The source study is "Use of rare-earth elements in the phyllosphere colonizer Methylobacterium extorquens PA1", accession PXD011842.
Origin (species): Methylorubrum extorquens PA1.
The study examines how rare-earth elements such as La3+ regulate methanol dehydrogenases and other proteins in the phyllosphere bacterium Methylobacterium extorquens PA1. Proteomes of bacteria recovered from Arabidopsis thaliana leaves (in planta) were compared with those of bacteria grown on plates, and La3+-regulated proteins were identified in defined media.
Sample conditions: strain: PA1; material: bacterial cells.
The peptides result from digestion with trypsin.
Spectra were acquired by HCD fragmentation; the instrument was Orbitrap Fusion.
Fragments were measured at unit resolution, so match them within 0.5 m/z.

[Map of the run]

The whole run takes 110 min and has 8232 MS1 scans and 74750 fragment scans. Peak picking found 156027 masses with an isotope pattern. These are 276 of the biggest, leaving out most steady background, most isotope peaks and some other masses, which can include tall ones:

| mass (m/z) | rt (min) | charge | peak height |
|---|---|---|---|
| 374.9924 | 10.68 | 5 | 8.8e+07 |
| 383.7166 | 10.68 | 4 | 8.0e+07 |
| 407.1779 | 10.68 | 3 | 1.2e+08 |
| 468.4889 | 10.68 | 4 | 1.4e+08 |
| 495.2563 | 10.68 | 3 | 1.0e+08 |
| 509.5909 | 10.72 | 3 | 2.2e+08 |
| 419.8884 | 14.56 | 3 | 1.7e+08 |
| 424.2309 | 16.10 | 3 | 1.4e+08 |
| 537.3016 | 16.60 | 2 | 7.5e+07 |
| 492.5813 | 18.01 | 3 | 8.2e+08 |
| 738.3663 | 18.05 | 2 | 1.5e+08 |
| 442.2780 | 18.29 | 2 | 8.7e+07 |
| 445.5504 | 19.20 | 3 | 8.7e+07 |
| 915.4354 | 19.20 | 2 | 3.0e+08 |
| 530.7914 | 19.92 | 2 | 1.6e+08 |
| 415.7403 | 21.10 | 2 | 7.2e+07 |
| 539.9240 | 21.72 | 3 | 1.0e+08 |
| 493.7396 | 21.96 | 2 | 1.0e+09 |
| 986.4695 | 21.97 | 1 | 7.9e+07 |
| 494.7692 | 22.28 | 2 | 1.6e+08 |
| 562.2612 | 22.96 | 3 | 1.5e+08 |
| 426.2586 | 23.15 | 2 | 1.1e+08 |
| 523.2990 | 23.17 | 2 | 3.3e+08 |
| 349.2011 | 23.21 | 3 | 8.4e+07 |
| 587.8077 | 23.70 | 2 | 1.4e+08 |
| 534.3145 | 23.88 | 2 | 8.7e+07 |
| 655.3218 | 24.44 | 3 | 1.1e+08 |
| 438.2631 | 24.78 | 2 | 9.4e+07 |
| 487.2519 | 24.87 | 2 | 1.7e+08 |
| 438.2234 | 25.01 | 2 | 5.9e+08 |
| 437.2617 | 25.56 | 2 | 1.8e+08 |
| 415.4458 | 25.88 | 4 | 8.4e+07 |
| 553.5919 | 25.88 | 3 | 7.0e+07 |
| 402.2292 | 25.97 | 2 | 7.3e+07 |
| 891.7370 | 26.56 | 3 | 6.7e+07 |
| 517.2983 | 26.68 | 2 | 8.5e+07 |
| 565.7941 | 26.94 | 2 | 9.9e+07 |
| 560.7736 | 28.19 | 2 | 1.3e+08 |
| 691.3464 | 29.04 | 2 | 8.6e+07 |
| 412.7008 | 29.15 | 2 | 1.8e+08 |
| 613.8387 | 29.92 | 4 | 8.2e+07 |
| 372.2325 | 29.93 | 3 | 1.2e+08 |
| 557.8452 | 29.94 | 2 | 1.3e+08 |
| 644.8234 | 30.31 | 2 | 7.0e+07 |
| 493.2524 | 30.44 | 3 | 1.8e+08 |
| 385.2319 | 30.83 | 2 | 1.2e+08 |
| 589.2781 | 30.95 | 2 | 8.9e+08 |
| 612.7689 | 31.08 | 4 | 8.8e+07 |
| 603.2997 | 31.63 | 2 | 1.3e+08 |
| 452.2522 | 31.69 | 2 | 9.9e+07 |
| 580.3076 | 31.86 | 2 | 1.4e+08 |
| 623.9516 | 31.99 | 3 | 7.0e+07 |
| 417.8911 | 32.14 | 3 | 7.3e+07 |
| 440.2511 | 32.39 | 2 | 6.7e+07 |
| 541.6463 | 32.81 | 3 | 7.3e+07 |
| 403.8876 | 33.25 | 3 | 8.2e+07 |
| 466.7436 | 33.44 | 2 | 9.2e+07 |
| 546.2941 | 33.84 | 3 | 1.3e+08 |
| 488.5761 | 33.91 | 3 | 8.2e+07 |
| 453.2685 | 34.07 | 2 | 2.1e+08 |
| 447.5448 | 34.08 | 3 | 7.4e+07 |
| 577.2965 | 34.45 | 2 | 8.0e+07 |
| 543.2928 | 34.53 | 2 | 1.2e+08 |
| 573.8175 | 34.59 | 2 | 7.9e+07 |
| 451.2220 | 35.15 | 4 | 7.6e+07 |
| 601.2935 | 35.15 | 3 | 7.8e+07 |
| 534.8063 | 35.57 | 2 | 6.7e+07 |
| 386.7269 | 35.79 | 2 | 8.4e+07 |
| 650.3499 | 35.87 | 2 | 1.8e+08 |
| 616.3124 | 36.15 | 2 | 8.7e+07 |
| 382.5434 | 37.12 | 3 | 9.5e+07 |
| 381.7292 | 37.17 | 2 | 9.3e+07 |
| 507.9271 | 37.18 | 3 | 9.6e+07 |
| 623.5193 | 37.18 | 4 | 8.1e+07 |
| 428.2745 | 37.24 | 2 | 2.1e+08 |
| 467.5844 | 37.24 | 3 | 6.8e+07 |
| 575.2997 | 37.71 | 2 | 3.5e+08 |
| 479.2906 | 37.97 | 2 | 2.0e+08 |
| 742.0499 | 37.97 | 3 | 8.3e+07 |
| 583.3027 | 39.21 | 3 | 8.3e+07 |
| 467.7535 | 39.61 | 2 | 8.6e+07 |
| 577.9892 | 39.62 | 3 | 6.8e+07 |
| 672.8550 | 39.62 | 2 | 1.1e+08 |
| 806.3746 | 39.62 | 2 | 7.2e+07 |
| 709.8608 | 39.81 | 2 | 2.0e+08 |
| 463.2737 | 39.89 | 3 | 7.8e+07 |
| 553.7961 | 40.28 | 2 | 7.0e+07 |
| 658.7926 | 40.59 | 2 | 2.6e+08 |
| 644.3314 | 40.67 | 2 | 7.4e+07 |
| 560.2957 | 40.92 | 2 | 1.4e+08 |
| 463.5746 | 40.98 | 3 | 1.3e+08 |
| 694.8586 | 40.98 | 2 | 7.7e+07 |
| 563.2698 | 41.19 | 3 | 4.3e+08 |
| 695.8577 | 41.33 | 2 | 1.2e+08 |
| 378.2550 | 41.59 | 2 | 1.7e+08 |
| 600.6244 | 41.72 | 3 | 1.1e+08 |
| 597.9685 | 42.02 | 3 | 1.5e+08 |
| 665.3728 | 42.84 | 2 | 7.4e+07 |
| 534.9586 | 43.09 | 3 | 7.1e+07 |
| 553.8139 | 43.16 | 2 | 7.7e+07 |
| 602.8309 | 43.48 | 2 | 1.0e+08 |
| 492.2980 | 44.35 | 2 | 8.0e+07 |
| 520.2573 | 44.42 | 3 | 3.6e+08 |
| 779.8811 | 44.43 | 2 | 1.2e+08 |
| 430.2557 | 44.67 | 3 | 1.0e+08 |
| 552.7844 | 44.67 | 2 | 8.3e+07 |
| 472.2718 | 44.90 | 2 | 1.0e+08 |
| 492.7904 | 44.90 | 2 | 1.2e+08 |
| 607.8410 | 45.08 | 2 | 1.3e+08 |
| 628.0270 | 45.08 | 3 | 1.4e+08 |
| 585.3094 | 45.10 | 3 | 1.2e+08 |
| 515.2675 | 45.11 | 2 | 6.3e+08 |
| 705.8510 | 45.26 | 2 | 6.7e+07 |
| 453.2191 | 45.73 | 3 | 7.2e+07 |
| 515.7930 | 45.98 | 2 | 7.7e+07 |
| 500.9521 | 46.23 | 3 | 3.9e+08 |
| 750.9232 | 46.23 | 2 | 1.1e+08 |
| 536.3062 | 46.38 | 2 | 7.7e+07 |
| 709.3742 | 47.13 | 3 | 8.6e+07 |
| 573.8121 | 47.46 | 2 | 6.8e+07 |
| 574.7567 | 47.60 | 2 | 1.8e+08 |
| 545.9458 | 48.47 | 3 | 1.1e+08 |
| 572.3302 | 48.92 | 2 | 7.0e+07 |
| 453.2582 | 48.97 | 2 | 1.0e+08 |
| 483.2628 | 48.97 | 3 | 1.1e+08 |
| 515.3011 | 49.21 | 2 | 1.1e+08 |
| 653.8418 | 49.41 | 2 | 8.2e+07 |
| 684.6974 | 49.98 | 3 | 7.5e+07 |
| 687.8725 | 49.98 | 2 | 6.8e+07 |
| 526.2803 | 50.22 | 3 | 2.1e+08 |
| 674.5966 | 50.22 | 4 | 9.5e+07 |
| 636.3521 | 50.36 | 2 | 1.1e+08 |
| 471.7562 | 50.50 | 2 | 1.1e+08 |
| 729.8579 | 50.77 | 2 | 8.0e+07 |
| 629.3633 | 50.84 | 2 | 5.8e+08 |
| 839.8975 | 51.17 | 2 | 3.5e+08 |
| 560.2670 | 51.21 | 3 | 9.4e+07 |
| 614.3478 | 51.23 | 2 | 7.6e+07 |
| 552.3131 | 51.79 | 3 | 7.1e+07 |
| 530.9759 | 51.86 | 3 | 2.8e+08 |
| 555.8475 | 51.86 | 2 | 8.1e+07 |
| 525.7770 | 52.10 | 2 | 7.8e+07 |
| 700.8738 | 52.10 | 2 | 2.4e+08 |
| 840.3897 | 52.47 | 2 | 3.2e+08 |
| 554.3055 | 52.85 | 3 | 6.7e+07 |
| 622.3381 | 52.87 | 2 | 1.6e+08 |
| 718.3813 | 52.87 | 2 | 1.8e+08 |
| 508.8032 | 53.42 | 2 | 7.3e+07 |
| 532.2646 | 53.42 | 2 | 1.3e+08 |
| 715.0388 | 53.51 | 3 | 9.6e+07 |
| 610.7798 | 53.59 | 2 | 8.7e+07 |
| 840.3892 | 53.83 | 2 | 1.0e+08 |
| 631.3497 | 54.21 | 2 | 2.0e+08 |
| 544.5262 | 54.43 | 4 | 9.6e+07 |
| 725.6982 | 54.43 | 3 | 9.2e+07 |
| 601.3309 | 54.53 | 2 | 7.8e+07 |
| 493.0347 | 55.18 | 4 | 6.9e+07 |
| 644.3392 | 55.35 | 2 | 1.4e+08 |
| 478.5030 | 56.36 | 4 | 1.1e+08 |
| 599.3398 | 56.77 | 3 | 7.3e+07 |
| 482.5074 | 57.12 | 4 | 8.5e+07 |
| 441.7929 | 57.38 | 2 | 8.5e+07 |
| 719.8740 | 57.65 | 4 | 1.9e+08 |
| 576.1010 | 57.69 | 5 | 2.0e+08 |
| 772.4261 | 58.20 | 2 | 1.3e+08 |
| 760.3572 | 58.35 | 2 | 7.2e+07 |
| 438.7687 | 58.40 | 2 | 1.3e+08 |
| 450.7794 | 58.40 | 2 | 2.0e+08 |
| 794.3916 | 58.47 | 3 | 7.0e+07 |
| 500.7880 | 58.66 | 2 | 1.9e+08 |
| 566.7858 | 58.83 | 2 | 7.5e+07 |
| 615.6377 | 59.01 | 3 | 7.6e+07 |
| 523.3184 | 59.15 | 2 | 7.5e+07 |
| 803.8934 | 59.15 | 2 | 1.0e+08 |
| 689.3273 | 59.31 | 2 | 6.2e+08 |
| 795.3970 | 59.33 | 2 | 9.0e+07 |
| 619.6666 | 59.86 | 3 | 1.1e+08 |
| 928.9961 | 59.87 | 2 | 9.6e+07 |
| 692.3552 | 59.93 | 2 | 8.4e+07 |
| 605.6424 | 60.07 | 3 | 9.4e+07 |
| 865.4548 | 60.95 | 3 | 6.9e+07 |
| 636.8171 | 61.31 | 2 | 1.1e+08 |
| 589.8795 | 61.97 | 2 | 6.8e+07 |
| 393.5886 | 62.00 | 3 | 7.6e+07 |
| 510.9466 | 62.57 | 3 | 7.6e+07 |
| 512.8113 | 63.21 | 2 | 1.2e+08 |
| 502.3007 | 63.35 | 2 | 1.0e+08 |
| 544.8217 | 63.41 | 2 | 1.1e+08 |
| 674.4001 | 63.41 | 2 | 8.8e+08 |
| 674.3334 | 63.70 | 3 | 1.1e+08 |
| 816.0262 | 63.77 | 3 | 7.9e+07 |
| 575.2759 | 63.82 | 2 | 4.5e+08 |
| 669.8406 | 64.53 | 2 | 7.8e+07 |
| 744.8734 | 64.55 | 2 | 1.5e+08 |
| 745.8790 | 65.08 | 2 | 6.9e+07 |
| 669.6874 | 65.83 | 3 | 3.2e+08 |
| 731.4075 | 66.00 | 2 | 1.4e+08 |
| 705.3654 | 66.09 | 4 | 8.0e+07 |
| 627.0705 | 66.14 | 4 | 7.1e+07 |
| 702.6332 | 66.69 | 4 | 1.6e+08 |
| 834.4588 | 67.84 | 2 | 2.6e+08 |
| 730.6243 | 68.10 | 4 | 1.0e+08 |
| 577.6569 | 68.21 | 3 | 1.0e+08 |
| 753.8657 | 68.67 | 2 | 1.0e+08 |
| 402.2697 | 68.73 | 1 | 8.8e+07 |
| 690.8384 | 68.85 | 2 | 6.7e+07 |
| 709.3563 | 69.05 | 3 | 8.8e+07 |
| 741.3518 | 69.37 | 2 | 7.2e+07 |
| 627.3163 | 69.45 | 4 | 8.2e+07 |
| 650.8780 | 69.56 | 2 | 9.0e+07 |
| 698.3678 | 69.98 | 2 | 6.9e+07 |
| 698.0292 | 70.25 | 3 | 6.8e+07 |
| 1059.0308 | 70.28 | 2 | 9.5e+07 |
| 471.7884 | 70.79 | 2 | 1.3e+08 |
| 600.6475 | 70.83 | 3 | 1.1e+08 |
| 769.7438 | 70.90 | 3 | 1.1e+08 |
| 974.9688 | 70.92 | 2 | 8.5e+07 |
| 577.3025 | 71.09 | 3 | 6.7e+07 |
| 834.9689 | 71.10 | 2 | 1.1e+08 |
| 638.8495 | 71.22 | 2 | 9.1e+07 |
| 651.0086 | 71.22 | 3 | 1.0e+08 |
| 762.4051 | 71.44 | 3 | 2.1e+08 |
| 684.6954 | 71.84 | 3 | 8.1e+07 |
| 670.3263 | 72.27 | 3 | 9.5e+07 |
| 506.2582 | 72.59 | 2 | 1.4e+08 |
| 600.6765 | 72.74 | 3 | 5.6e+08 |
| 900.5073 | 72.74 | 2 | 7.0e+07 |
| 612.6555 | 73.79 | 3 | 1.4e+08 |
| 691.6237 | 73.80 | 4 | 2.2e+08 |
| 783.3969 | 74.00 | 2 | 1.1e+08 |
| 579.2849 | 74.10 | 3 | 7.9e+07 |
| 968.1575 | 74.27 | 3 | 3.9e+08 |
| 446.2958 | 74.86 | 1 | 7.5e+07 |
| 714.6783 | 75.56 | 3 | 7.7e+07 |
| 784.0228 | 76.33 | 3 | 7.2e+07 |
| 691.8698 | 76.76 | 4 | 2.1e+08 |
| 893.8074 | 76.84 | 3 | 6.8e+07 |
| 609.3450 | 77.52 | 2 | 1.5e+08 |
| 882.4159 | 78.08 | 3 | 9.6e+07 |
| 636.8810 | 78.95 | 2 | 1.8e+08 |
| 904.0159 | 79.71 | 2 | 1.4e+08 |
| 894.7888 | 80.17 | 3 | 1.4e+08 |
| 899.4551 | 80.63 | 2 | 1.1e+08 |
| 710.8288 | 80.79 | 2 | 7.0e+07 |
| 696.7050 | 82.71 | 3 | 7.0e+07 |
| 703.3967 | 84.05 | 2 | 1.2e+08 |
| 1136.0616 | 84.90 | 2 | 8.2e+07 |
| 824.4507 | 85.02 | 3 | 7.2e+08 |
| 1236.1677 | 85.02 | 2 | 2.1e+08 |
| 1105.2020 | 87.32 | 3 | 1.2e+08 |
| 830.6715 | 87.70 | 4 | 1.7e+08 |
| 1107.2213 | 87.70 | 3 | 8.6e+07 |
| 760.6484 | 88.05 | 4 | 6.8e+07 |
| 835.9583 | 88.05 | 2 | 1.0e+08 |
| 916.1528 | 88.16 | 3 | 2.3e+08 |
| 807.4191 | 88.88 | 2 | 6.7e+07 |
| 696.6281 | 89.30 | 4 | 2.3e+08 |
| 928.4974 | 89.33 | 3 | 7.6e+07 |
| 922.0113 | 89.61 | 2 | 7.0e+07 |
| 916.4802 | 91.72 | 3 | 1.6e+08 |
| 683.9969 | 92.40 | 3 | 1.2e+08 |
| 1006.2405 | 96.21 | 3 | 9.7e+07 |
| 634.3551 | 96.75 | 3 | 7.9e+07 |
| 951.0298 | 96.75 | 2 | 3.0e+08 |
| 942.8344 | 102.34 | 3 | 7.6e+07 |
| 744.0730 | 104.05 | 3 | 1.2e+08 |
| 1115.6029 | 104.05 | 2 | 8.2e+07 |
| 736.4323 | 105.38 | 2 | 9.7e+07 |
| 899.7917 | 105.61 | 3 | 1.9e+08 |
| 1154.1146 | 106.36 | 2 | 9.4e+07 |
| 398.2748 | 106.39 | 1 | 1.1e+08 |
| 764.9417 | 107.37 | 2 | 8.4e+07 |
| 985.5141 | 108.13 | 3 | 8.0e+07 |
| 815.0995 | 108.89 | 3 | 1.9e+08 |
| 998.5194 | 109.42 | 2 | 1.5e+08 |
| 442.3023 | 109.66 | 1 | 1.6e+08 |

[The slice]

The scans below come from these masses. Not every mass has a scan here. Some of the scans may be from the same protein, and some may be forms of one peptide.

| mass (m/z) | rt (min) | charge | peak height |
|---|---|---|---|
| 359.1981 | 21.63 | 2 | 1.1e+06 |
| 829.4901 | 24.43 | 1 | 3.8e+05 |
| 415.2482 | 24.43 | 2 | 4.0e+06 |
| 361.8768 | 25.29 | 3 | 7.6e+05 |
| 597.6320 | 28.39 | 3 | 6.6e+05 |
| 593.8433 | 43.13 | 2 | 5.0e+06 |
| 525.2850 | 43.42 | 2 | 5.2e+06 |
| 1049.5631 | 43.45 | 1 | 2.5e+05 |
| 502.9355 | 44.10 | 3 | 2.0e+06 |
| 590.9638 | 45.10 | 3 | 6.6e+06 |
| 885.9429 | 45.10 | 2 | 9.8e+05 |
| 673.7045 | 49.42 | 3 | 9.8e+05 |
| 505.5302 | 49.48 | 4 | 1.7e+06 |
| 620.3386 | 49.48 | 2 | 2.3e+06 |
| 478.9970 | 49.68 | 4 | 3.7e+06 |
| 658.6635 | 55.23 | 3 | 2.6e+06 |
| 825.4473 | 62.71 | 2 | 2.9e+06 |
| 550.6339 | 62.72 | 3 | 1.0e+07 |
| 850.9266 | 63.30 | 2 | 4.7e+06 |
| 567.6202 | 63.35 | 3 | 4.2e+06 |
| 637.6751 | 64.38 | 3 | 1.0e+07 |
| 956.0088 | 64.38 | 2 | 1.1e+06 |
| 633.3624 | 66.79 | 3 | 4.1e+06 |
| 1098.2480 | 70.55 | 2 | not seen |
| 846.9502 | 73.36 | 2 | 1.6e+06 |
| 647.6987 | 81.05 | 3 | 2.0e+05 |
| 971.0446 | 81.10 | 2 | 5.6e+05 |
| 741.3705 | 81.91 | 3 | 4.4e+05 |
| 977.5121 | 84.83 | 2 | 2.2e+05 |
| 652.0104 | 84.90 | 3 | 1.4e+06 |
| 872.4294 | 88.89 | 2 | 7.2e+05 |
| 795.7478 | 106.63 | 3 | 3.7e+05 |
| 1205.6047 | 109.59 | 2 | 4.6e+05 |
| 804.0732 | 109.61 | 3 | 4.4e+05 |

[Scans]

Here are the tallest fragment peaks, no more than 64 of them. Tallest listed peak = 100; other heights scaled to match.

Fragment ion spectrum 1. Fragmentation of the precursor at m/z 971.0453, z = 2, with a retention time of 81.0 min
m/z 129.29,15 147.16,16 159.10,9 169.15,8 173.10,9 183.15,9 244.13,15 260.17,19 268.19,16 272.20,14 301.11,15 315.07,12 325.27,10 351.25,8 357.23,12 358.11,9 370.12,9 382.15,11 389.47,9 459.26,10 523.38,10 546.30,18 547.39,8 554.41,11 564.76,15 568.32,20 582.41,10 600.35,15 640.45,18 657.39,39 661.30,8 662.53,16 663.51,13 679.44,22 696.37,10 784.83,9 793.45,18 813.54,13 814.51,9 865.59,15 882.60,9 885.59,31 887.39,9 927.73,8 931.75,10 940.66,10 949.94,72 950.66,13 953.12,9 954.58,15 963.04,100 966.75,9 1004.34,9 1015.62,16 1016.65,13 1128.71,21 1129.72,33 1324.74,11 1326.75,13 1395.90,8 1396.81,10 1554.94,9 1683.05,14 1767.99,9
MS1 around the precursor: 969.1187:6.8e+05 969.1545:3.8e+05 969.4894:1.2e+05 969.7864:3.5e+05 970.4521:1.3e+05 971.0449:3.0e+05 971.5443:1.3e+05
Plausible peptides:
- [Carbamyl]-EAIPIRYELPVASAQIK (0.85)
Source protein: 3-phosphoshikimate 1-carboxyvinyltransferase (aroA, B7KZL6, Methylorubrum extorquens)
Annotation: b9 = 1128.71, y2 = 260.17, y5 = 546.30, b8 = 1015.62, y1 = 147.16, b2 = 244.13, y6-NH3 = 600.35, y1-H2O = 129.29, y8 = 813.54, b8 M+1 = 1016.65, b3 = 357.23, b11 = 1324.74, y4 = 459.26, b1 = 173.10, y5 M+1 = 547.39, b12 = 1395.90

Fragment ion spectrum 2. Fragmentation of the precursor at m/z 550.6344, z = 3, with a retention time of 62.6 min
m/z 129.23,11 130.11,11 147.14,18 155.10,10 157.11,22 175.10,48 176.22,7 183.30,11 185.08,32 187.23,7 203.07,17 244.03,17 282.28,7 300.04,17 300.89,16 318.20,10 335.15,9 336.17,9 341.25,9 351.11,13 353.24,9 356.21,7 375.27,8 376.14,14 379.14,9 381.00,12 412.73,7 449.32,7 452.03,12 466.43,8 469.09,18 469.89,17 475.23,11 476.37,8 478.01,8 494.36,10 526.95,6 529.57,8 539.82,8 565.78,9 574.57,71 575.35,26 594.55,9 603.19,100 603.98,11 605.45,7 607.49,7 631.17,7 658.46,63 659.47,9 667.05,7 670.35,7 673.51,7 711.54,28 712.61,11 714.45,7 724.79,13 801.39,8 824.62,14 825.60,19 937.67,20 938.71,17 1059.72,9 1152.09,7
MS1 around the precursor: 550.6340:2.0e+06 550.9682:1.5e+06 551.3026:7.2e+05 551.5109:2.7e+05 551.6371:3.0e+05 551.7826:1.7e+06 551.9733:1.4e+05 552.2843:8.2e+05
Plausible peptides:
- DSDQGPILLHVVTQK (0.99)
Source protein: 1-deoxy-D-xylulose-5-phosphate synthase (dxs, A0AAX3WFW9, Methylorubrum extorquens)
Annotation: y11++ = 603.19, y5 or y10++ = 574.57, a2 = 175.10, b2-H2O = 185.08, y6 = 711.54, y8 = 937.67, y1 = 147.14, b2 = 203.07, y7 = 824.62, y3 = 376.14, y13++ = 724.79, y9+++ = 351.11, y6 M+1 = 712.61, y4 or a5 = 475.23, y1-NH3 = 130.11, y1-H2O = 129.23, b3 = 318.20, y6++ = 356.21, y7++ = 412.73, y12++ = 667.05

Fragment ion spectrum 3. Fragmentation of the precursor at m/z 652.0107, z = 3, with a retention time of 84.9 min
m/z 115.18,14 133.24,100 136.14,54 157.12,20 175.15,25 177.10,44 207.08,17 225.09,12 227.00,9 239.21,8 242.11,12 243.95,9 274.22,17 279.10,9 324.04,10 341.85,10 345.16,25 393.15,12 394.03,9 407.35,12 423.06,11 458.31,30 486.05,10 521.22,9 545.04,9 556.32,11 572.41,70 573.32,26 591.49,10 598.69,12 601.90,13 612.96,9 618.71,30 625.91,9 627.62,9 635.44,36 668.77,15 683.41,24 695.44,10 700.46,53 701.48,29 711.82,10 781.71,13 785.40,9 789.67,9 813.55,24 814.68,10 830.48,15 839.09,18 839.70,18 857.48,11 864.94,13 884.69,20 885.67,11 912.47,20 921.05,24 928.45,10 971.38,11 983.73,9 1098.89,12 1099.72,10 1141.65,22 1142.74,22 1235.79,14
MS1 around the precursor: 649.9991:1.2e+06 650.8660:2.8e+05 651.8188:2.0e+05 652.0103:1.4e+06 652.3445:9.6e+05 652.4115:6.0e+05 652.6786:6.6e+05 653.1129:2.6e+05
Plausible peptides:
- [Carbamyl]-AYDQVVHDVALQNLAVR (0.85)
Source protein: a variant or close relative of 1-deoxy-D-xylulose-5-phosphate synthase (dxs, A0AAX3WFW9, Methylorubrum extorquens)
Annotation: y5 = 572.41, imm. Y = 136.14, y6 = 700.46, y11++ or b11-H2O++ = 618.71, y4 = 458.31, y6 M+1 = 701.48, y5 M+1 = 573.32, y1 = 175.15, y3 = 345.16, y7 = 813.55, b10 = 1141.65, y8 = 884.69, y1-H2O = 157.12, y15++ = 839.09, y2 = 274.22, b1 = 115.18, y11 = 1235.79, y14++ = 781.71, b3 = 393.15, y7++ = 407.35, b8 = 971.38, y8 M+1 = 885.67, y7 M+1 = 814.68, b4 = 521.22, y9 = 983.73

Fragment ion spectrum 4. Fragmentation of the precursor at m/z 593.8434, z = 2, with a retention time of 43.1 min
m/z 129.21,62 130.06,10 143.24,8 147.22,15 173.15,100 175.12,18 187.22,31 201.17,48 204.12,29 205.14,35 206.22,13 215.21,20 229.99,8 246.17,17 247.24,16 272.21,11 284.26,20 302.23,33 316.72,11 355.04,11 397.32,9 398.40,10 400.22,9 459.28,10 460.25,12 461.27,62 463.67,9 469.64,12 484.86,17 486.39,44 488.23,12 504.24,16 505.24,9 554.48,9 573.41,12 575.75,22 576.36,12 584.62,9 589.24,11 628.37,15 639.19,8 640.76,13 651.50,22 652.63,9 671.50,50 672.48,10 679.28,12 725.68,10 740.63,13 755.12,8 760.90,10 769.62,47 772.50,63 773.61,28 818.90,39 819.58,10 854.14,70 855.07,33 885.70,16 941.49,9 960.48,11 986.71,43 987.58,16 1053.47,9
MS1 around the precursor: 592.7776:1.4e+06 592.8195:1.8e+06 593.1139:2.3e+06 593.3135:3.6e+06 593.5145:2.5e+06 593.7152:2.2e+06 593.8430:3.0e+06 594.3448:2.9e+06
Plausible peptides:
- TVTLTGQPTLR (0.98)
Source protein: 3-phosphoshikimate 1-carboxyvinyltransferase (aroA, B7KZL6, Methylorubrum extorquens)
Annotation: a2 = 173.15, y7 = 772.50, y6 = 671.50, b2 = 201.17, y4 = 486.39, y9 = 986.71, b3 = 302.23, y7 M+1 = 773.61, b3-H2O = 284.26, y1 = 175.12, y9 M+1 = 987.58, y8 = 885.70, b6 = 573.41, y6 M+1 = 672.48, b4-H2O = 397.32

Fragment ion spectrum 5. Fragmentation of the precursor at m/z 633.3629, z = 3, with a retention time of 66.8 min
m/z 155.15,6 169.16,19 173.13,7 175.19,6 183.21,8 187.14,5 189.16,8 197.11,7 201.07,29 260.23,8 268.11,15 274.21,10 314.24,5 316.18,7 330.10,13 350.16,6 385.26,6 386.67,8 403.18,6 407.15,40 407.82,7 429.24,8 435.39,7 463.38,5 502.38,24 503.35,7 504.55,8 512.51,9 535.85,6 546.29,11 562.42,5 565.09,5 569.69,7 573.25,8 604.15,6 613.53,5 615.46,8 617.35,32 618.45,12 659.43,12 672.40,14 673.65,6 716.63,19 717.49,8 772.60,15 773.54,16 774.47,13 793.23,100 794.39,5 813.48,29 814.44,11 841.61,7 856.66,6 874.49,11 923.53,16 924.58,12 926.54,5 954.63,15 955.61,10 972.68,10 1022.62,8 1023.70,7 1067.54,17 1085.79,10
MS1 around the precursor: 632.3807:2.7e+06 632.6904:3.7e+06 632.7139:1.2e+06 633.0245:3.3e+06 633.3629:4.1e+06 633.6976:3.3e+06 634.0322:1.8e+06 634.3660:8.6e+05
Compared with scan 1, this peptide measures about 43.01 Da lighter. Recurring here: that scan's y2, y5 and y8. Shifted by that mass: that scan's b2 to 201.07, b3 to 314.24.
Plausible peptides:
- EAIPIRYELPVASAQIK (0.99)
Source protein: 3-phosphoshikimate 1-carboxyvinyltransferase (aroA, B7KZL6, Methylorubrum extorquens)
Annotation: y14++ = 793.23, y8++ = 407.15, y6 = 617.35, y8 = 813.48, b2 = 201.07, b9-H2O = 1067.54, y6 M+1 = 618.45, y5 = 546.29, y8 M+1 = 814.44, y2 = 260.23, a2 = 173.13, b3 = 314.24, y9 = 926.54

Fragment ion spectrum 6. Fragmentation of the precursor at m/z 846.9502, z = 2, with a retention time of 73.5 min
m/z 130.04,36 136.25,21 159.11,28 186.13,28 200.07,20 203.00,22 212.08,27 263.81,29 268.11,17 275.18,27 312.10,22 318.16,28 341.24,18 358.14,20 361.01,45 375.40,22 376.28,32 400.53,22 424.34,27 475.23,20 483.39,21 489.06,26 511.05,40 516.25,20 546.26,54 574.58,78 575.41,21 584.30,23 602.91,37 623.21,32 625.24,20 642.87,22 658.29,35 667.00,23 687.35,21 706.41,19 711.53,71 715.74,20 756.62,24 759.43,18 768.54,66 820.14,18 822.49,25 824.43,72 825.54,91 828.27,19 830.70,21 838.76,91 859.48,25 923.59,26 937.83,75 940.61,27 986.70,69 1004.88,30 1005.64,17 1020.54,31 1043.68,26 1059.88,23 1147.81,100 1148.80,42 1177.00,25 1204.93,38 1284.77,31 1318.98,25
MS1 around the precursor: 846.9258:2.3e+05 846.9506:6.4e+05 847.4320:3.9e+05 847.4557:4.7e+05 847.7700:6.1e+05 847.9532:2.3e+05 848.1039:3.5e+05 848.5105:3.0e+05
Compared with scan 2, the neutral mass is about 43.00 Da heavier. Shared peaks include scan 2's y3, y6, y7, y8, y11++ and y12++. Moved by the same mass: that scan's b3 to 361.01.
Plausible peptides:
- [Carbamyl]-DSDQGPILLHVVTQK (0.85)
Source protein: 1-deoxy-D-xylulose-5-phosphate synthase (dxs, A0AAX3WFW9, Methylorubrum extorquens)
Annotation: y10 = 1147.81, y5 or y10++ = 574.58, y8 = 937.83, y7 = 824.43, y6 = 711.53, b5 = 546.26, b3 = 361.01, y10 M+1 = 1148.80, y11 = 1204.93, y11++ = 602.91, y3 = 376.28, b1 = 159.11, y2 = 275.18, b4 = 489.06, y12++ = 667.00, b6-H2O = 625.24, y4 = 475.23

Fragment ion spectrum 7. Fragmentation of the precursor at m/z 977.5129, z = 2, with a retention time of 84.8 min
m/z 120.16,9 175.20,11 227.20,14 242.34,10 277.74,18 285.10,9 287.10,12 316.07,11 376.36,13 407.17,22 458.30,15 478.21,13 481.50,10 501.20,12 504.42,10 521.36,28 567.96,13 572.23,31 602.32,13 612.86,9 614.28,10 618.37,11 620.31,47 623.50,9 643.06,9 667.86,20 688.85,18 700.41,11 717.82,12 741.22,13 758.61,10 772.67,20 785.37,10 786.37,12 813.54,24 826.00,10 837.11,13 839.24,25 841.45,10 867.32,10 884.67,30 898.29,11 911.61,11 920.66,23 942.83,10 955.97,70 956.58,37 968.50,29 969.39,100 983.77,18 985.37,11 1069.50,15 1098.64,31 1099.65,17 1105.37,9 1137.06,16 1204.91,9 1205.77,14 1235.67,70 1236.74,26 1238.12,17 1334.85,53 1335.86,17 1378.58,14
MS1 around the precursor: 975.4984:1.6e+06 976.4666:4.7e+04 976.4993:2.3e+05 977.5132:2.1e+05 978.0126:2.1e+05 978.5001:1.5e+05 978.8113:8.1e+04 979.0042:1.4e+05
The same neutral mass as scan 3, in a different charge state and at about the same time. The peaks in common include that scan's y1, y4, y5, y6, y7, y8, y9 and y11.
Plausible peptides:
- [Carbamyl]-AYDQVVHDVALQNLAVR (0.85)
Source protein: a variant or close relative of 1-deoxy-D-xylulose-5-phosphate synthase (dxs, A0AAX3WFW9, Methylorubrum extorquens)
Annotation: p-NH3++ = 969.39, y11 = 1235.67, y12 = 1334.85, b5 = 620.31, y5 = 572.23, y10 = 1098.64, y8 = 884.67, p-H2O++ = 968.50, b4 = 521.36, y15++ or b7-NH3 = 839.24, y7 = 813.54, y16++ = 920.66, y12++ = 667.86, y9 = 983.77, y12 M+1 = 1335.86, y10 M+1 = 1099.65, y4 = 458.30, b5-H2O = 602.32, y1 = 175.20, y11++ = 618.37, y6 = 700.41

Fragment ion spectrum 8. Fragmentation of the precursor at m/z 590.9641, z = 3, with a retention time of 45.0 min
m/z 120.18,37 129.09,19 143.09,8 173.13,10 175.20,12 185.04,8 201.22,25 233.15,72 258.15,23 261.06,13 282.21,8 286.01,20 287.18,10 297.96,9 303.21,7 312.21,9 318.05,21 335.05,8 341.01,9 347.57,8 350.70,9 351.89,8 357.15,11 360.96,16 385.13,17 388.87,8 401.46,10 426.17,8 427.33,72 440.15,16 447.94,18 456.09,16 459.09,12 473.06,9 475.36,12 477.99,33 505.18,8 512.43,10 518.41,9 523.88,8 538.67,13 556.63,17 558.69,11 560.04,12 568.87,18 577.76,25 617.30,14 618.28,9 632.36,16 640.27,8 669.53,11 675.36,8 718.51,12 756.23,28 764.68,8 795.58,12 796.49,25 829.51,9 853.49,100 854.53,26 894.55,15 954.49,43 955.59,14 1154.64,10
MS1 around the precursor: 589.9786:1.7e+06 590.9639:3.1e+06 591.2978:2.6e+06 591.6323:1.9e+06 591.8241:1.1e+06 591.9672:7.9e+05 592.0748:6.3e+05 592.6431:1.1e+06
Plausible peptides:
- LFGAEVTVTPSGEGGHGR (0.99)
Source protein: 3-phosphoshikimate 1-carboxyvinyltransferase (aroA, B7KZL6, Methylorubrum extorquens)
Annotation: y9 = 853.49, y9++ = 427.33, a2 = 233.15, y10 = 954.49, imm. F = 120.18, y10++ = 477.99, y8 = 756.23, y9 M+1 = 854.53, y12++ = 577.76, b3 = 318.05, b6 = 617.30, y10 M+1 = 955.59, b2 = 261.06, y1 = 175.20, b7 or y15-H2O++ = 718.51, y12 = 1154.64, y17++ = 829.51, b5 or y11-H2O++ = 518.41, y7++ = 335.05, y4 = 426.17, y3++ = 185.04

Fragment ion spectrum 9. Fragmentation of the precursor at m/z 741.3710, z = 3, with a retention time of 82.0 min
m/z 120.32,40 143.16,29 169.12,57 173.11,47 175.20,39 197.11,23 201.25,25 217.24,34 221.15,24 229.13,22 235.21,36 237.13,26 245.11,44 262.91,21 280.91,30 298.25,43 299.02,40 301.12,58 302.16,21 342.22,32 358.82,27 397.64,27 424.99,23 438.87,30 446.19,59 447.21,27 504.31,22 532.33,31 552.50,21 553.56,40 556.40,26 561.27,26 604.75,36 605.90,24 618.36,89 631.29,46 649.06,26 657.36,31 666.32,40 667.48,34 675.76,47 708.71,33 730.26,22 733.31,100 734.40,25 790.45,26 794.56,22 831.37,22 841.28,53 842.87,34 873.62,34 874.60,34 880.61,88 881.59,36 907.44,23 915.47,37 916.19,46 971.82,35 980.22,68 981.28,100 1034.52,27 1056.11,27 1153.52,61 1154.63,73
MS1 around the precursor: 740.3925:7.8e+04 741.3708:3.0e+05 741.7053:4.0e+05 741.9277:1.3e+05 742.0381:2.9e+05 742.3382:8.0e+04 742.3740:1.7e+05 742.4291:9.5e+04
Plausible peptides:
- LMMGVVGGQPVTATFDGDASLR (0.99)
Source protein: 3-phosphoshikimate 1-carboxyvinyltransferase (aroA, B7KZL6, Methylorubrum extorquens)
Annotation: y9 = 981.28, y7 = 733.31, y6 = 618.36, y8 = 880.61, y11 = 1153.52, y4 = 446.19, y13++ = 675.76, b6 = 631.29, b2 = 245.11, y1 = 175.20, y8 M+1 = 881.59, a2 or b4++ = 217.24, b5 = 532.33, y10-H2O = 1034.52, y5 = 561.27, y7 M+1 = 734.40, a5 = 504.31, b17++ = 831.37

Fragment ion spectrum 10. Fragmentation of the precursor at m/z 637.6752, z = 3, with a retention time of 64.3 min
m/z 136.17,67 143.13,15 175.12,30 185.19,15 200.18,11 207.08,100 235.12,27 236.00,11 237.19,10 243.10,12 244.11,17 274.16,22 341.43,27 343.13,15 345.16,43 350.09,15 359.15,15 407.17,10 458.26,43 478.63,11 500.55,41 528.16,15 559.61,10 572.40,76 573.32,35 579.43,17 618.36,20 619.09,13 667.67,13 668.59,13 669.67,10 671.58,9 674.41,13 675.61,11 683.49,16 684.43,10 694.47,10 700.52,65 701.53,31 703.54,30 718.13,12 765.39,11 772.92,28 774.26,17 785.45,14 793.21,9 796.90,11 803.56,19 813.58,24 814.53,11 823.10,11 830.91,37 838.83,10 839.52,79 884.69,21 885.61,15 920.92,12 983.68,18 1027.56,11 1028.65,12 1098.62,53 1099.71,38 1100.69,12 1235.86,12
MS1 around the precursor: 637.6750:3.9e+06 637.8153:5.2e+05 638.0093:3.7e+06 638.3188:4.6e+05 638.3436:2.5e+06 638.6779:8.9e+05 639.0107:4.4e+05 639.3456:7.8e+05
Compared with scan 3, this peptide measures about 43.01 Da lighter. The peaks in common include that scan's y3, y4, y5, y6, y7, y8, y9 and y11. Shifted by that mass: that scan's b3 to 350.09.
Plausible peptides:
- AYDQVVHDVALQNLAVR (0.99)
Source protein: a variant or close relative of 1-deoxy-D-xylulose-5-phosphate synthase (dxs, A0AAX3WFW9, Methylorubrum extorquens)
Annotation: a2 = 207.08, y5 = 572.40, imm. Y = 136.17, y6 = 700.52, y10 or b10 = 1098.62, y4 = 458.26, y3 = 345.16, y5 M+1 = 573.32, y6 M+1 = 701.53, y1 = 175.12, b2 = 235.12, y7 = 813.58, y2 = 274.16, y8 = 884.69, y11++ = 618.36, y9 = 983.68, y6-NH3 = 683.49, b3 = 350.09, y8 M+1 = 885.61, a7 = 785.45, y16++ = 920.92, y11 = 1235.86, y7 M+1 = 814.53, b9 = 1027.56

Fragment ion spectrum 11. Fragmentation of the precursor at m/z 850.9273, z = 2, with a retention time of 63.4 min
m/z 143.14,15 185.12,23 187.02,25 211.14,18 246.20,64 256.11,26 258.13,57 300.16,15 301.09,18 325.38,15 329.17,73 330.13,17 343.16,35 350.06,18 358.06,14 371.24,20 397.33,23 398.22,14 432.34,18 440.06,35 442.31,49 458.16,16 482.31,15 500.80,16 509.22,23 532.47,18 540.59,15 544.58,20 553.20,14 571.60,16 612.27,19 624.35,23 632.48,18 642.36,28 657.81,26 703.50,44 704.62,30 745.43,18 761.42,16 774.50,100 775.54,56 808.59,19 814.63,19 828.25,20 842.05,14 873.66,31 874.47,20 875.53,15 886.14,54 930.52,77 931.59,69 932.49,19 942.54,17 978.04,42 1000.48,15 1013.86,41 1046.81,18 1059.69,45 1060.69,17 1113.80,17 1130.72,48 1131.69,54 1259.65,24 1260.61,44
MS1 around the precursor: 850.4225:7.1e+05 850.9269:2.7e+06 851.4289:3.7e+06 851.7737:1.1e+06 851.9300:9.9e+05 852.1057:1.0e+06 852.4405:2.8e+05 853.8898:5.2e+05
Plausible peptides:
- AADALEAEGVAATVADAR (0.99)
Source protein: 1-deoxy-D-xylulose-5-phosphate synthase (dxs, A0AAX3WFW9, Methylorubrum extorquens)
Annotation: y8 = 774.50, y10 = 930.52, b4 = 329.17, y2 = 246.20, b3 = 258.13, y8 M+1 = 775.54, b5 = 442.31, y12 = 1130.72, y11 = 1059.69, y7 = 703.50, y9 = 873.66, b7 = 642.36, y13 = 1259.65, b7-H2O = 624.35, y9 M+1 = 874.47, y6 = 632.48, y4 = 432.34, y11 M+1 = 1060.69, b2 = 143.14, p-H2O++ = 842.05

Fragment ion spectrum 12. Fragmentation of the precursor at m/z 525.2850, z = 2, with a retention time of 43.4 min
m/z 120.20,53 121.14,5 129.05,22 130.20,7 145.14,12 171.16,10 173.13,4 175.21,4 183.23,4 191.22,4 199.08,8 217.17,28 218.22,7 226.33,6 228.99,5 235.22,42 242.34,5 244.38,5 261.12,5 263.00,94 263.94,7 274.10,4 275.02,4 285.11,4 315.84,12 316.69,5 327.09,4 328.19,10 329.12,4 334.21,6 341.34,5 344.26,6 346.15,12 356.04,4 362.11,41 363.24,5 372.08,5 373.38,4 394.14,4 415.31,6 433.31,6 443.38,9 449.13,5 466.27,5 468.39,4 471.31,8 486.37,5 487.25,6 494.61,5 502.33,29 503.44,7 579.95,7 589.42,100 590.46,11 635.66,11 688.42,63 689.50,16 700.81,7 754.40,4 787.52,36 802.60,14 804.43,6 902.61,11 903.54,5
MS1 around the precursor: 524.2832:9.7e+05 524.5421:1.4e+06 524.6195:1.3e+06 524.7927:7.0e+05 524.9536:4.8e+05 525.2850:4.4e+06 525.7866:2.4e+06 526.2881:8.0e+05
Plausible peptides:
- FDVVSGVQAK (0.99)
Source protein: 1-deoxy-D-xylulose-5-phosphate synthase (dxs, A0AAX3WFW9, Methylorubrum extorquens)
Annotation: y6 = 589.42, b2 = 263.00, y7 = 688.42, a2 = 235.22, b3 = 362.11, y8 = 787.52, y5 = 502.33, y1-H2O = 129.05, y7 M+1 = 689.50, y3 = 346.15, y9 = 902.61, y6 M+1 = 590.46, y3-H2O = 328.19, b4-H2O = 443.38, y5 M+1 = 503.44, a3 = 334.21, b3-H2O = 344.26, a4 = 433.31, b3 M+1 = 363.24

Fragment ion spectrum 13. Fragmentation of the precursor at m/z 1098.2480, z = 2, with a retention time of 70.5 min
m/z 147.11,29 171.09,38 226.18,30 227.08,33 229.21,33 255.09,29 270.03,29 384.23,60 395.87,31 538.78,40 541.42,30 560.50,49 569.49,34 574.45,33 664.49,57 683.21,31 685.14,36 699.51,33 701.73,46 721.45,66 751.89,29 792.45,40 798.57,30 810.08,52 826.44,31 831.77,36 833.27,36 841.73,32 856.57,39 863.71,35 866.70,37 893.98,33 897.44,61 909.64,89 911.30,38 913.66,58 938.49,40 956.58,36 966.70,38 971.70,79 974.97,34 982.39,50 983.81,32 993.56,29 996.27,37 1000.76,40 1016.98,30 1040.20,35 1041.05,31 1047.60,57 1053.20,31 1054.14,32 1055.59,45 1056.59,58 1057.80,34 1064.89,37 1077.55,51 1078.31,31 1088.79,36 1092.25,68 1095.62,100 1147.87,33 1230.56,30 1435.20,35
Plausible peptides: no confident match

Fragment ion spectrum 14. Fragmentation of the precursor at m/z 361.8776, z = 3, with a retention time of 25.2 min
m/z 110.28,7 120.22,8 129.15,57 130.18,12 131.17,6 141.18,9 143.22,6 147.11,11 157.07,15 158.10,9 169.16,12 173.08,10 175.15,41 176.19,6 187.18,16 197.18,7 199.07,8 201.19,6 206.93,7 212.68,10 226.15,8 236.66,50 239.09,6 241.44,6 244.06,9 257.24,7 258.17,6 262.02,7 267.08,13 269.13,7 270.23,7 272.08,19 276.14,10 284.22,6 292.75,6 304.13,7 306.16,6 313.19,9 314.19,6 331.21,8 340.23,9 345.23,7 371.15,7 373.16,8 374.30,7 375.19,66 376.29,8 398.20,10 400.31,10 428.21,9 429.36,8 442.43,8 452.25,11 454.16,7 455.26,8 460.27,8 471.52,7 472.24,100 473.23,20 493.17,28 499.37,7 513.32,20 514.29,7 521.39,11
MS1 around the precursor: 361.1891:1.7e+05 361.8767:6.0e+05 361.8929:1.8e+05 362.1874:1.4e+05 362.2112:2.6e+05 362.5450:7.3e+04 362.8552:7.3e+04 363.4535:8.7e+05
Plausible peptides:
- LKGVDVPAER (0.98)
Source protein: 3-phosphoshikimate 1-carboxyvinyltransferase (aroA, B7KZL6, Methylorubrum extorquens)
Annotation: y4 = 472.24, y3 = 375.19, y4++ = 236.66, y1 = 175.15, y4 M+1 = 473.23, b5 = 513.32, y1-H2O = 157.07, b4 = 398.20, y3 M+1 = 376.29, b9++ or y4-NH3 = 455.26, b5++ = 257.24, y2 = 304.13, b5 M+1 = 514.29

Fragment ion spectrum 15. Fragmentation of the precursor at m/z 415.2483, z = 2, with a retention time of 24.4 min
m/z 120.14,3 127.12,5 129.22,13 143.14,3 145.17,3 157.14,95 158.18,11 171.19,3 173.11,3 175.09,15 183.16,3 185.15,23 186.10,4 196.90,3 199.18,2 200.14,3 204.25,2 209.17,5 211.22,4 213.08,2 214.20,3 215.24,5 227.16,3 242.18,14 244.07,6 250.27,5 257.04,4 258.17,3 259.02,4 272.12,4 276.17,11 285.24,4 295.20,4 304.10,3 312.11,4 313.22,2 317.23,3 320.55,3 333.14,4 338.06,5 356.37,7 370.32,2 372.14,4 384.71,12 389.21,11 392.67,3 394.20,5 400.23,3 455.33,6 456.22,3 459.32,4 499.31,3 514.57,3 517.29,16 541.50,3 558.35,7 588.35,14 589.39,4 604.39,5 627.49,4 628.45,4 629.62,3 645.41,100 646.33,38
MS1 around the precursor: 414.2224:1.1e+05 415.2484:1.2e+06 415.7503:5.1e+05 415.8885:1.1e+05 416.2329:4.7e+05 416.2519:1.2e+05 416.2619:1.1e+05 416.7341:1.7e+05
Plausible peptides:
- ALGAQITR (0.99)
Source protein: 3-phosphoshikimate 1-carboxyvinyltransferase (aroA, B7KZL6, Methylorubrum extorquens)
Annotation: y6 = 645.41, a2 = 157.14, y6 M+1 = 646.33, b2 = 185.15, y4 = 517.29, y1 = 175.09, y5 = 588.35, b3 = 242.18, y2 = 276.17, y3 = 389.21, y5 M+1 = 589.39, b4-H2O = 295.20, y4-H2O = 499.31, a3 = 214.20

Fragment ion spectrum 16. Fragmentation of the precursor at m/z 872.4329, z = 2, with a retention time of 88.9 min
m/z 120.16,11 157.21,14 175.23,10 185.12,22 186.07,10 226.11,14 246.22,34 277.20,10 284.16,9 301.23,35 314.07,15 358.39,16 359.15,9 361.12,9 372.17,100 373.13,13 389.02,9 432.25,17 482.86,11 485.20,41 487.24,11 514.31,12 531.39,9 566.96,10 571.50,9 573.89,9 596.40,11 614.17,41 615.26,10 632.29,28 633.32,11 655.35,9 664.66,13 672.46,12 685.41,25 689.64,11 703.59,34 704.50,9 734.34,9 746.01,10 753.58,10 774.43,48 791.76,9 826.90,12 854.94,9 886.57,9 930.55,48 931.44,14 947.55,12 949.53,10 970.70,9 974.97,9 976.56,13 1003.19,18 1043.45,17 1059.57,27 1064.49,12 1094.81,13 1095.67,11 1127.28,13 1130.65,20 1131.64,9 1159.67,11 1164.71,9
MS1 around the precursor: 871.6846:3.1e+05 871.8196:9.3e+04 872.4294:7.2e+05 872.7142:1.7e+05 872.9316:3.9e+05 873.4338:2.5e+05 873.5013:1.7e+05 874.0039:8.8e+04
Against scan 11, the neutral mass is about 43.01 Da heavier. Recurring here: that scan's y2, y4, y6, y7, y8, y10, y11 and y12. Moved by the same mass: that scan's b2 to 186.07, b3 to 301.23, b4 to 372.17, b5 to 485.20.
Plausible peptides:
- [Carbamyl]-AADALEAEGVAATVADAR (0.90)
Source protein: 1-deoxy-D-xylulose-5-phosphate synthase (dxs, A0AAX3WFW9, Methylorubrum extorquens)
Annotation: b4 = 372.17, y10 = 930.55, y8 = 774.43, b5 = 485.20, b6 = 614.17, b3 = 301.23, y2 = 246.22, y7 = 703.59, y6 = 632.29, y11 = 1059.57, b7 or y7-H2O = 685.41, y12 = 1130.65, y4 = 432.25, y1-H2O = 157.21, y10 M+1 = 931.44, b4 M+1 = 373.13, y5-NH3 = 514.31, y6 M+1 = 633.32, b6 M+1 = 615.26, y1 = 175.23, b2 = 186.07, y5 = 531.39, y3 = 361.12, y7 M+1 = 704.50, y12 M+1 = 1131.64

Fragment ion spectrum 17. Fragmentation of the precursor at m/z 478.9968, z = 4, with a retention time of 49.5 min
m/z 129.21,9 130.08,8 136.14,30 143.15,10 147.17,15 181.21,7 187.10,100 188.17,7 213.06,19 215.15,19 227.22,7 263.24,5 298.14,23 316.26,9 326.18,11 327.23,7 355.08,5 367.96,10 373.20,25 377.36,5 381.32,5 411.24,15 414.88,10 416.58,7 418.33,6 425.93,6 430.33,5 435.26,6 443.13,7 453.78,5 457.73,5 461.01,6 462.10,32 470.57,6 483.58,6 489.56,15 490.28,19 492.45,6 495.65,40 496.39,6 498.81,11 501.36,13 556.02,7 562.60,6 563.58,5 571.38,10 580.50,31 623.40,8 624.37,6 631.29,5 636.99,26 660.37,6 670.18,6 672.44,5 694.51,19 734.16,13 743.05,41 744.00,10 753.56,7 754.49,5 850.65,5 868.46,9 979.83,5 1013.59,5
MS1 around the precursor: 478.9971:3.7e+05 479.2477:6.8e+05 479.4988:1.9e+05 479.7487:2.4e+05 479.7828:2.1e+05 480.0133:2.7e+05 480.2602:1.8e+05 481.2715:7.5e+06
Plausible peptides:
- TLTLPDLYQDHDKPEK (0.99)
Source protein: 1-deoxy-D-xylulose-5-phosphate synthase (dxs, A0AAX3WFW9, Methylorubrum extorquens)
Annotation: a2 = 187.10, y12++ = 743.05, y12+++ = 495.65, y9++ = 580.50, imm. Y = 136.14, y10++ = 636.99, y3 = 373.20, b3-H2O = 298.14, b2 = 215.15, y11++ = 694.51, y1 = 147.17, b4-H2O = 411.24, y4 = 501.36, y8++ = 498.81, y9-H2O++ = 571.38, y7 = 868.46, y1-H2O = 129.21, b3 = 316.26, b6-H2O = 623.40, y6 = 753.56, y6++ = 377.36

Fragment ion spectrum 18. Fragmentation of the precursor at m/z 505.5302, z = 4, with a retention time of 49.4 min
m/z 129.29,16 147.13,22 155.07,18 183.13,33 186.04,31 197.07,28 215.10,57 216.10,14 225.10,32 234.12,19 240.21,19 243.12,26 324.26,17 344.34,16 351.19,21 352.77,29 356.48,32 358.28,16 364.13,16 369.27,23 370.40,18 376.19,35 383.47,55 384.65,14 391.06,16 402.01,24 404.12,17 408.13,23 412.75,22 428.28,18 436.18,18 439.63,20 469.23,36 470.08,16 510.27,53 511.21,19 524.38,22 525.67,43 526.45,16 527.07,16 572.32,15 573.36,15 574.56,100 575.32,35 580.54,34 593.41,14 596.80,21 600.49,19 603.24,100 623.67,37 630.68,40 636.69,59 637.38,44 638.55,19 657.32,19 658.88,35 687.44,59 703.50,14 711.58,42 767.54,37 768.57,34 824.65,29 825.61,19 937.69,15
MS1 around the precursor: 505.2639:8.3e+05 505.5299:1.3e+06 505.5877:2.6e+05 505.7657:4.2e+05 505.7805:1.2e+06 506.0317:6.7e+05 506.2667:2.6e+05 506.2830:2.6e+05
Against scan 2, this peptide measures about 369.21 Da heavier. The peaks in common include scan 2's y1, y6, y6++, y7, y8 and y11++. Moved by the same mass: scan 2's b2 to 572.32 (b5 here), b3 to 687.44 (b6 here).
Plausible peptides:
- NVRDSDQGPILLHVVTQK (0.99)
Source protein: 1-deoxy-D-xylulose-5-phosphate synthase (dxs, A0AAX3WFW9, Methylorubrum extorquens)
Annotation: y5 or y10++ = 574.56, y11++ = 603.24, b6 = 687.44, y10+++ = 383.47, y6 = 711.58, y6++ = 356.48, b3++ = 186.04, y7 = 824.65, y1 = 147.13, b6++ = 344.34, y8 = 937.69, b5 = 572.32

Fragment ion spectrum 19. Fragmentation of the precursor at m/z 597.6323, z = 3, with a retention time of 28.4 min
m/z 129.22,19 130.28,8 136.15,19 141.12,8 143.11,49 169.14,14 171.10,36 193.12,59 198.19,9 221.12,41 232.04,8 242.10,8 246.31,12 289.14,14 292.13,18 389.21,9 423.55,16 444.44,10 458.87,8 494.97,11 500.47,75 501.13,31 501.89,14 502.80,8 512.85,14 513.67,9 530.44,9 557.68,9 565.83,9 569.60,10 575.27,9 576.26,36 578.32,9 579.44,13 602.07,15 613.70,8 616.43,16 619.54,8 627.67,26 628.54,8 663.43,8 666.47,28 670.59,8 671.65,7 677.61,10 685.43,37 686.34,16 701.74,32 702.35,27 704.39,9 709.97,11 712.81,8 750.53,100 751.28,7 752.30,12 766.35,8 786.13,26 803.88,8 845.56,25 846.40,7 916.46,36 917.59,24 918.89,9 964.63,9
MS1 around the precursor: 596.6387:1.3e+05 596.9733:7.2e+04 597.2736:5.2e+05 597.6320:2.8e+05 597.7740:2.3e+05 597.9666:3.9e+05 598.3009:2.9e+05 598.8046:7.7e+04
Plausible peptides:
- GYAPAEASADRYHGVVK (0.99)
Source protein: 1-deoxy-D-xylulose-5-phosphate synthase (dxs, A0AAX3WFW9, Methylorubrum extorquens)
Annotation: y14++ = 750.53, a2 = 193.12, b2 = 221.12, y13++ = 701.74, y12++ = 666.47, y6 = 702.35, y15++ = 786.13, imm. Y = 136.15, b3 = 292.13, y11++ = 602.07, y2 = 246.31, b4 = 389.21

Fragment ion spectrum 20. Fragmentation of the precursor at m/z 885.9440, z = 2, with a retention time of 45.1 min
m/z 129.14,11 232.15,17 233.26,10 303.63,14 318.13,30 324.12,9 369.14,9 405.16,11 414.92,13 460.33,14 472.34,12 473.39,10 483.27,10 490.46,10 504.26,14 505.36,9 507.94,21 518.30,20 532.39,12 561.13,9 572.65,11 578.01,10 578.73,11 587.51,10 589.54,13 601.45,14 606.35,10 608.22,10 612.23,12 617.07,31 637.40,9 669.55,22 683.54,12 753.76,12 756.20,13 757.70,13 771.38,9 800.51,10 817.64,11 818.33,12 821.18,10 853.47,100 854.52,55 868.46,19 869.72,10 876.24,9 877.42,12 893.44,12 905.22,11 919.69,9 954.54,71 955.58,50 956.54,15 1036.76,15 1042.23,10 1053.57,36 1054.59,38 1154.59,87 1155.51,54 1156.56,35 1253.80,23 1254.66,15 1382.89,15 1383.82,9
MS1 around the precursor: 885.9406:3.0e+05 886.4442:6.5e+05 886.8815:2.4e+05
Same neutral mass as scan 8, in a different charge state and at about the same time. The peaks in common include that scan's b3, y9, y10, y12 and y12++.
Plausible peptides:
- LFGAEVTVTPSGEGGHGR (0.99)
Source protein: 3-phosphoshikimate 1-carboxyvinyltransferase (aroA, B7KZL6, Methylorubrum extorquens)
Annotation: y9 = 853.47, y12 = 1154.59, y10 = 954.54, y9 M+1 = 854.52, y12 M+1 = 1155.51, y10 M+1 = 955.58, y11 = 1053.57, b3 = 318.13, y13 = 1253.80, b5 = 518.30, y2 = 232.15, y13 M+1 = 1254.66, y16++ or y8 = 756.20, y6 = 612.23, b8 = 817.64, y5 = 483.27, y12++ = 578.01, y3 = 369.14

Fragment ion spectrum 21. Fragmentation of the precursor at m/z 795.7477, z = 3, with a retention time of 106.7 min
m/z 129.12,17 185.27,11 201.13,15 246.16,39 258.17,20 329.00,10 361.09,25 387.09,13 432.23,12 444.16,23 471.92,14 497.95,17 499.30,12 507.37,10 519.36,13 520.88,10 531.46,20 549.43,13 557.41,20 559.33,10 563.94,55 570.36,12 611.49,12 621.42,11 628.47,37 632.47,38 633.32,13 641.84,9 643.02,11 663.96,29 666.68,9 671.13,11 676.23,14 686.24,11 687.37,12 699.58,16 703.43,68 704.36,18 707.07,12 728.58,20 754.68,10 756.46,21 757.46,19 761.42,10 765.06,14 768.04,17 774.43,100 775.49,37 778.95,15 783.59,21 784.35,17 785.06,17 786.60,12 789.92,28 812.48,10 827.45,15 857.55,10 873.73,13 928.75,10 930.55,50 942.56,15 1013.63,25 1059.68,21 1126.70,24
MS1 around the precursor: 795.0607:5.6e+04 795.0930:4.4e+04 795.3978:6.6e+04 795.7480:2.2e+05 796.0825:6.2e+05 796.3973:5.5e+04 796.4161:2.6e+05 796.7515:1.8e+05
Plausible peptides: unknown

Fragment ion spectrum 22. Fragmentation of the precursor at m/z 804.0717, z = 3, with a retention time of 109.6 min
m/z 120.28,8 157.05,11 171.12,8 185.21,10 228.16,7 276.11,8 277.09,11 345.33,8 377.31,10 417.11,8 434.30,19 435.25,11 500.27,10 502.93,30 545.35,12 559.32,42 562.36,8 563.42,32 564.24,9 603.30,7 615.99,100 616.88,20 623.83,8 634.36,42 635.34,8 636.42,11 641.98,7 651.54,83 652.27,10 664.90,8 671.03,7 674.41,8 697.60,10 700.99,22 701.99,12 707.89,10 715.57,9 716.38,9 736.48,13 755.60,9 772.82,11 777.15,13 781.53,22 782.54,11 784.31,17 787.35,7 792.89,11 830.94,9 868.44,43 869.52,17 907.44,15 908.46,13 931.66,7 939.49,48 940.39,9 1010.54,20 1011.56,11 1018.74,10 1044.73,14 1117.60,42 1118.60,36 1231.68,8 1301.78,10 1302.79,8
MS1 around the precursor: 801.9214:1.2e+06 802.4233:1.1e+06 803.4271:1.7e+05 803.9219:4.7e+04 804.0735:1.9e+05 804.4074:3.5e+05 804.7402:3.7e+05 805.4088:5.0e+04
Plausible peptides:
- APSMIDEYPILAVAASFAEGTTR (0.99)
Source protein: 3-phosphoshikimate 1-carboxyvinyltransferase (aroA, B7KZL6, Methylorubrum extorquens)
Annotation: b11++ = 615.99, b12++ = 651.54, y9 = 939.49, y8 = 868.44, y6 = 634.36, b10++ = 559.32, b10 = 1117.60, y5 = 563.42, b9++ = 502.93, y7 = 781.53, b13++ = 700.99, y10 = 1010.54, y4 = 434.30, y8 M+1 = 869.52, b8 = 907.44, b14++ = 736.48, y5-H2O = 545.35, y7 M+1 = 782.54, y10 M+1 = 1011.56, b12 = 1301.78, b5 = 500.27, y3 = 377.31, y9 M+1 = 940.39, y5 M+1 = 564.24, y6 M+1 = 635.34, b12 M+1 = 1302.79, imm. F = 120.28, y2 = 276.11, a3 = 228.16

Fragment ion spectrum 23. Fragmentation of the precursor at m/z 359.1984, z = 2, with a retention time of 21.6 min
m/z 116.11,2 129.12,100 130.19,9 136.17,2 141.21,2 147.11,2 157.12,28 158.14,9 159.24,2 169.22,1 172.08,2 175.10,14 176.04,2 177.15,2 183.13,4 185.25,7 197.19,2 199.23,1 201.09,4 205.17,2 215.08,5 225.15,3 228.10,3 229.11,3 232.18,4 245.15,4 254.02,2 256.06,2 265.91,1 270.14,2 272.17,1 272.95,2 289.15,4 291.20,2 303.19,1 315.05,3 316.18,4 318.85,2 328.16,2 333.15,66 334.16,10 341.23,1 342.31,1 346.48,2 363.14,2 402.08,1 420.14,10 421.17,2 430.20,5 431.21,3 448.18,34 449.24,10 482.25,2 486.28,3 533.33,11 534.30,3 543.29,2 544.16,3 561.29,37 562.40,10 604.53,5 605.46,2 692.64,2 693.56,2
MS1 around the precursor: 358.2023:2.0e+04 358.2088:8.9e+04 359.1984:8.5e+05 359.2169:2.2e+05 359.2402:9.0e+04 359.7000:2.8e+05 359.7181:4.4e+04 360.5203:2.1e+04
Plausible peptides:
- GVLDTGR (0.85)
Source protein: 1-deoxy-D-xylulose-5-phosphate synthase (dxs, A0AAX3WFW9, Methylorubrum extorquens)
Annotation: a2 = 129.12, y3 = 333.15, y5 = 561.29, y4 = 448.18, b2 = 157.12, y1 = 175.10, y5 M+1 = 562.40, y4 M+1 = 449.24, y4-H2O = 430.20, y2-NH3 = 215.08, y3-NH3 = 316.18, y2 = 232.18, y5-NH3 = 544.16, b5 = 486.28

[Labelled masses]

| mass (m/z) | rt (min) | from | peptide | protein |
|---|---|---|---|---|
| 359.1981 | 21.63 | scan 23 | GVLDTGR | dxs |
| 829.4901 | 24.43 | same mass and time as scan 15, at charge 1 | ALGAQITR | aroA |
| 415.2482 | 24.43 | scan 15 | ALGAQITR | aroA |
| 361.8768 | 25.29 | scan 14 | LKGVDVPAER | aroA |
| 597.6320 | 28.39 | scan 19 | GYAPAEASADRYHGVVK | dxs |
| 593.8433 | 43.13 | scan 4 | TVTLTGQPTLR | aroA |
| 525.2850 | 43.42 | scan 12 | FDVVSGVQAK | dxs |
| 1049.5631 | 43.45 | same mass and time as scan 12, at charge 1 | FDVVSGVQAK | dxs |
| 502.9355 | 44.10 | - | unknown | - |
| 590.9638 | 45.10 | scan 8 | LFGAEVTVTPSGEGGHGR | aroA |
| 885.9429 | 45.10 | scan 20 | LFGAEVTVTPSGEGGHGR | aroA |
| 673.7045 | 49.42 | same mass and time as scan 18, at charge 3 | NVRDSDQGPILLHVVTQK | dxs |
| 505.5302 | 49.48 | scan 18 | NVRDSDQGPILLHVVTQK | dxs |
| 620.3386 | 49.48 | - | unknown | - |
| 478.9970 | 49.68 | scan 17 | TLTLPDLYQDHDKPEK | dxs |
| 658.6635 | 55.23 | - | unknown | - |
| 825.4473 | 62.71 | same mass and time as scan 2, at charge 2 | DSDQGPILLHVVTQK | dxs |
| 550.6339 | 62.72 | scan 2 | DSDQGPILLHVVTQK | dxs |
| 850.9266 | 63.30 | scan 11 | AADALEAEGVAATVADAR | dxs |
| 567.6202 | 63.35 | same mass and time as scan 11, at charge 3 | AADALEAEGVAATVADAR | dxs |
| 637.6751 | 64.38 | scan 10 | AYDQVVHDVALQNLAVR | a variant or close relative of dxs |
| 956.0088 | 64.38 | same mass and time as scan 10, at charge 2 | AYDQVVHDVALQNLAVR | a variant or close relative of dxs |
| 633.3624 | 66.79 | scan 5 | EAIPIRYELPVASAQIK | aroA |
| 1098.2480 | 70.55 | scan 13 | unknown | - |
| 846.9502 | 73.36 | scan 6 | [Carbamyl]-DSDQGPILLHVVTQK | dxs |
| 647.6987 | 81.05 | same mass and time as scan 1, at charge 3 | [Carbamyl]-EAIPIRYELPVASAQIK | aroA |
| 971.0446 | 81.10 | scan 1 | [Carbamyl]-EAIPIRYELPVASAQIK | aroA |
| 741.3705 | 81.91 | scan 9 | LMMGVVGGQPVTATFDGDASLR | aroA |
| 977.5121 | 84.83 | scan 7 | [Carbamyl]-AYDQVVHDVALQNLAVR | a variant or close relative of dxs |
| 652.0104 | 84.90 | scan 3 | [Carbamyl]-AYDQVVHDVALQNLAVR | a variant or close relative of dxs |
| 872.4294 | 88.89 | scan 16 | [Carbamyl]-AADALEAEGVAATVADAR | dxs |
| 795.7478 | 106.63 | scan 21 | unknown | - |
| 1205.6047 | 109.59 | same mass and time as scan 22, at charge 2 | APSMIDEYPILAVAASFAEGTTR | aroA |
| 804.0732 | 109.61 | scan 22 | APSMIDEYPILAVAASFAEGTTR | aroA |

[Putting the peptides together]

- Scans 1, 4, 5, 8, 9, 14, 15, 20 and 22: 7 peptides of 3-phosphoshikimate 1-carboxyvinyltransferase (aroA, B7KZL6, Methylorubrum extorquens). These scans cover residues 65-72, 106-127, 163-179, 211-239 and 315-347 of its 453 residues.
- Scans 2, 3, 6, 7, 10, 11, 12, 16, 17, 18, 19 and 23: 8 peptides of 1-deoxy-D-xylulose-5-phosphate synthase (dxs, A0AAX3WFW9, Methylorubrum extorquens) or of its close relatives.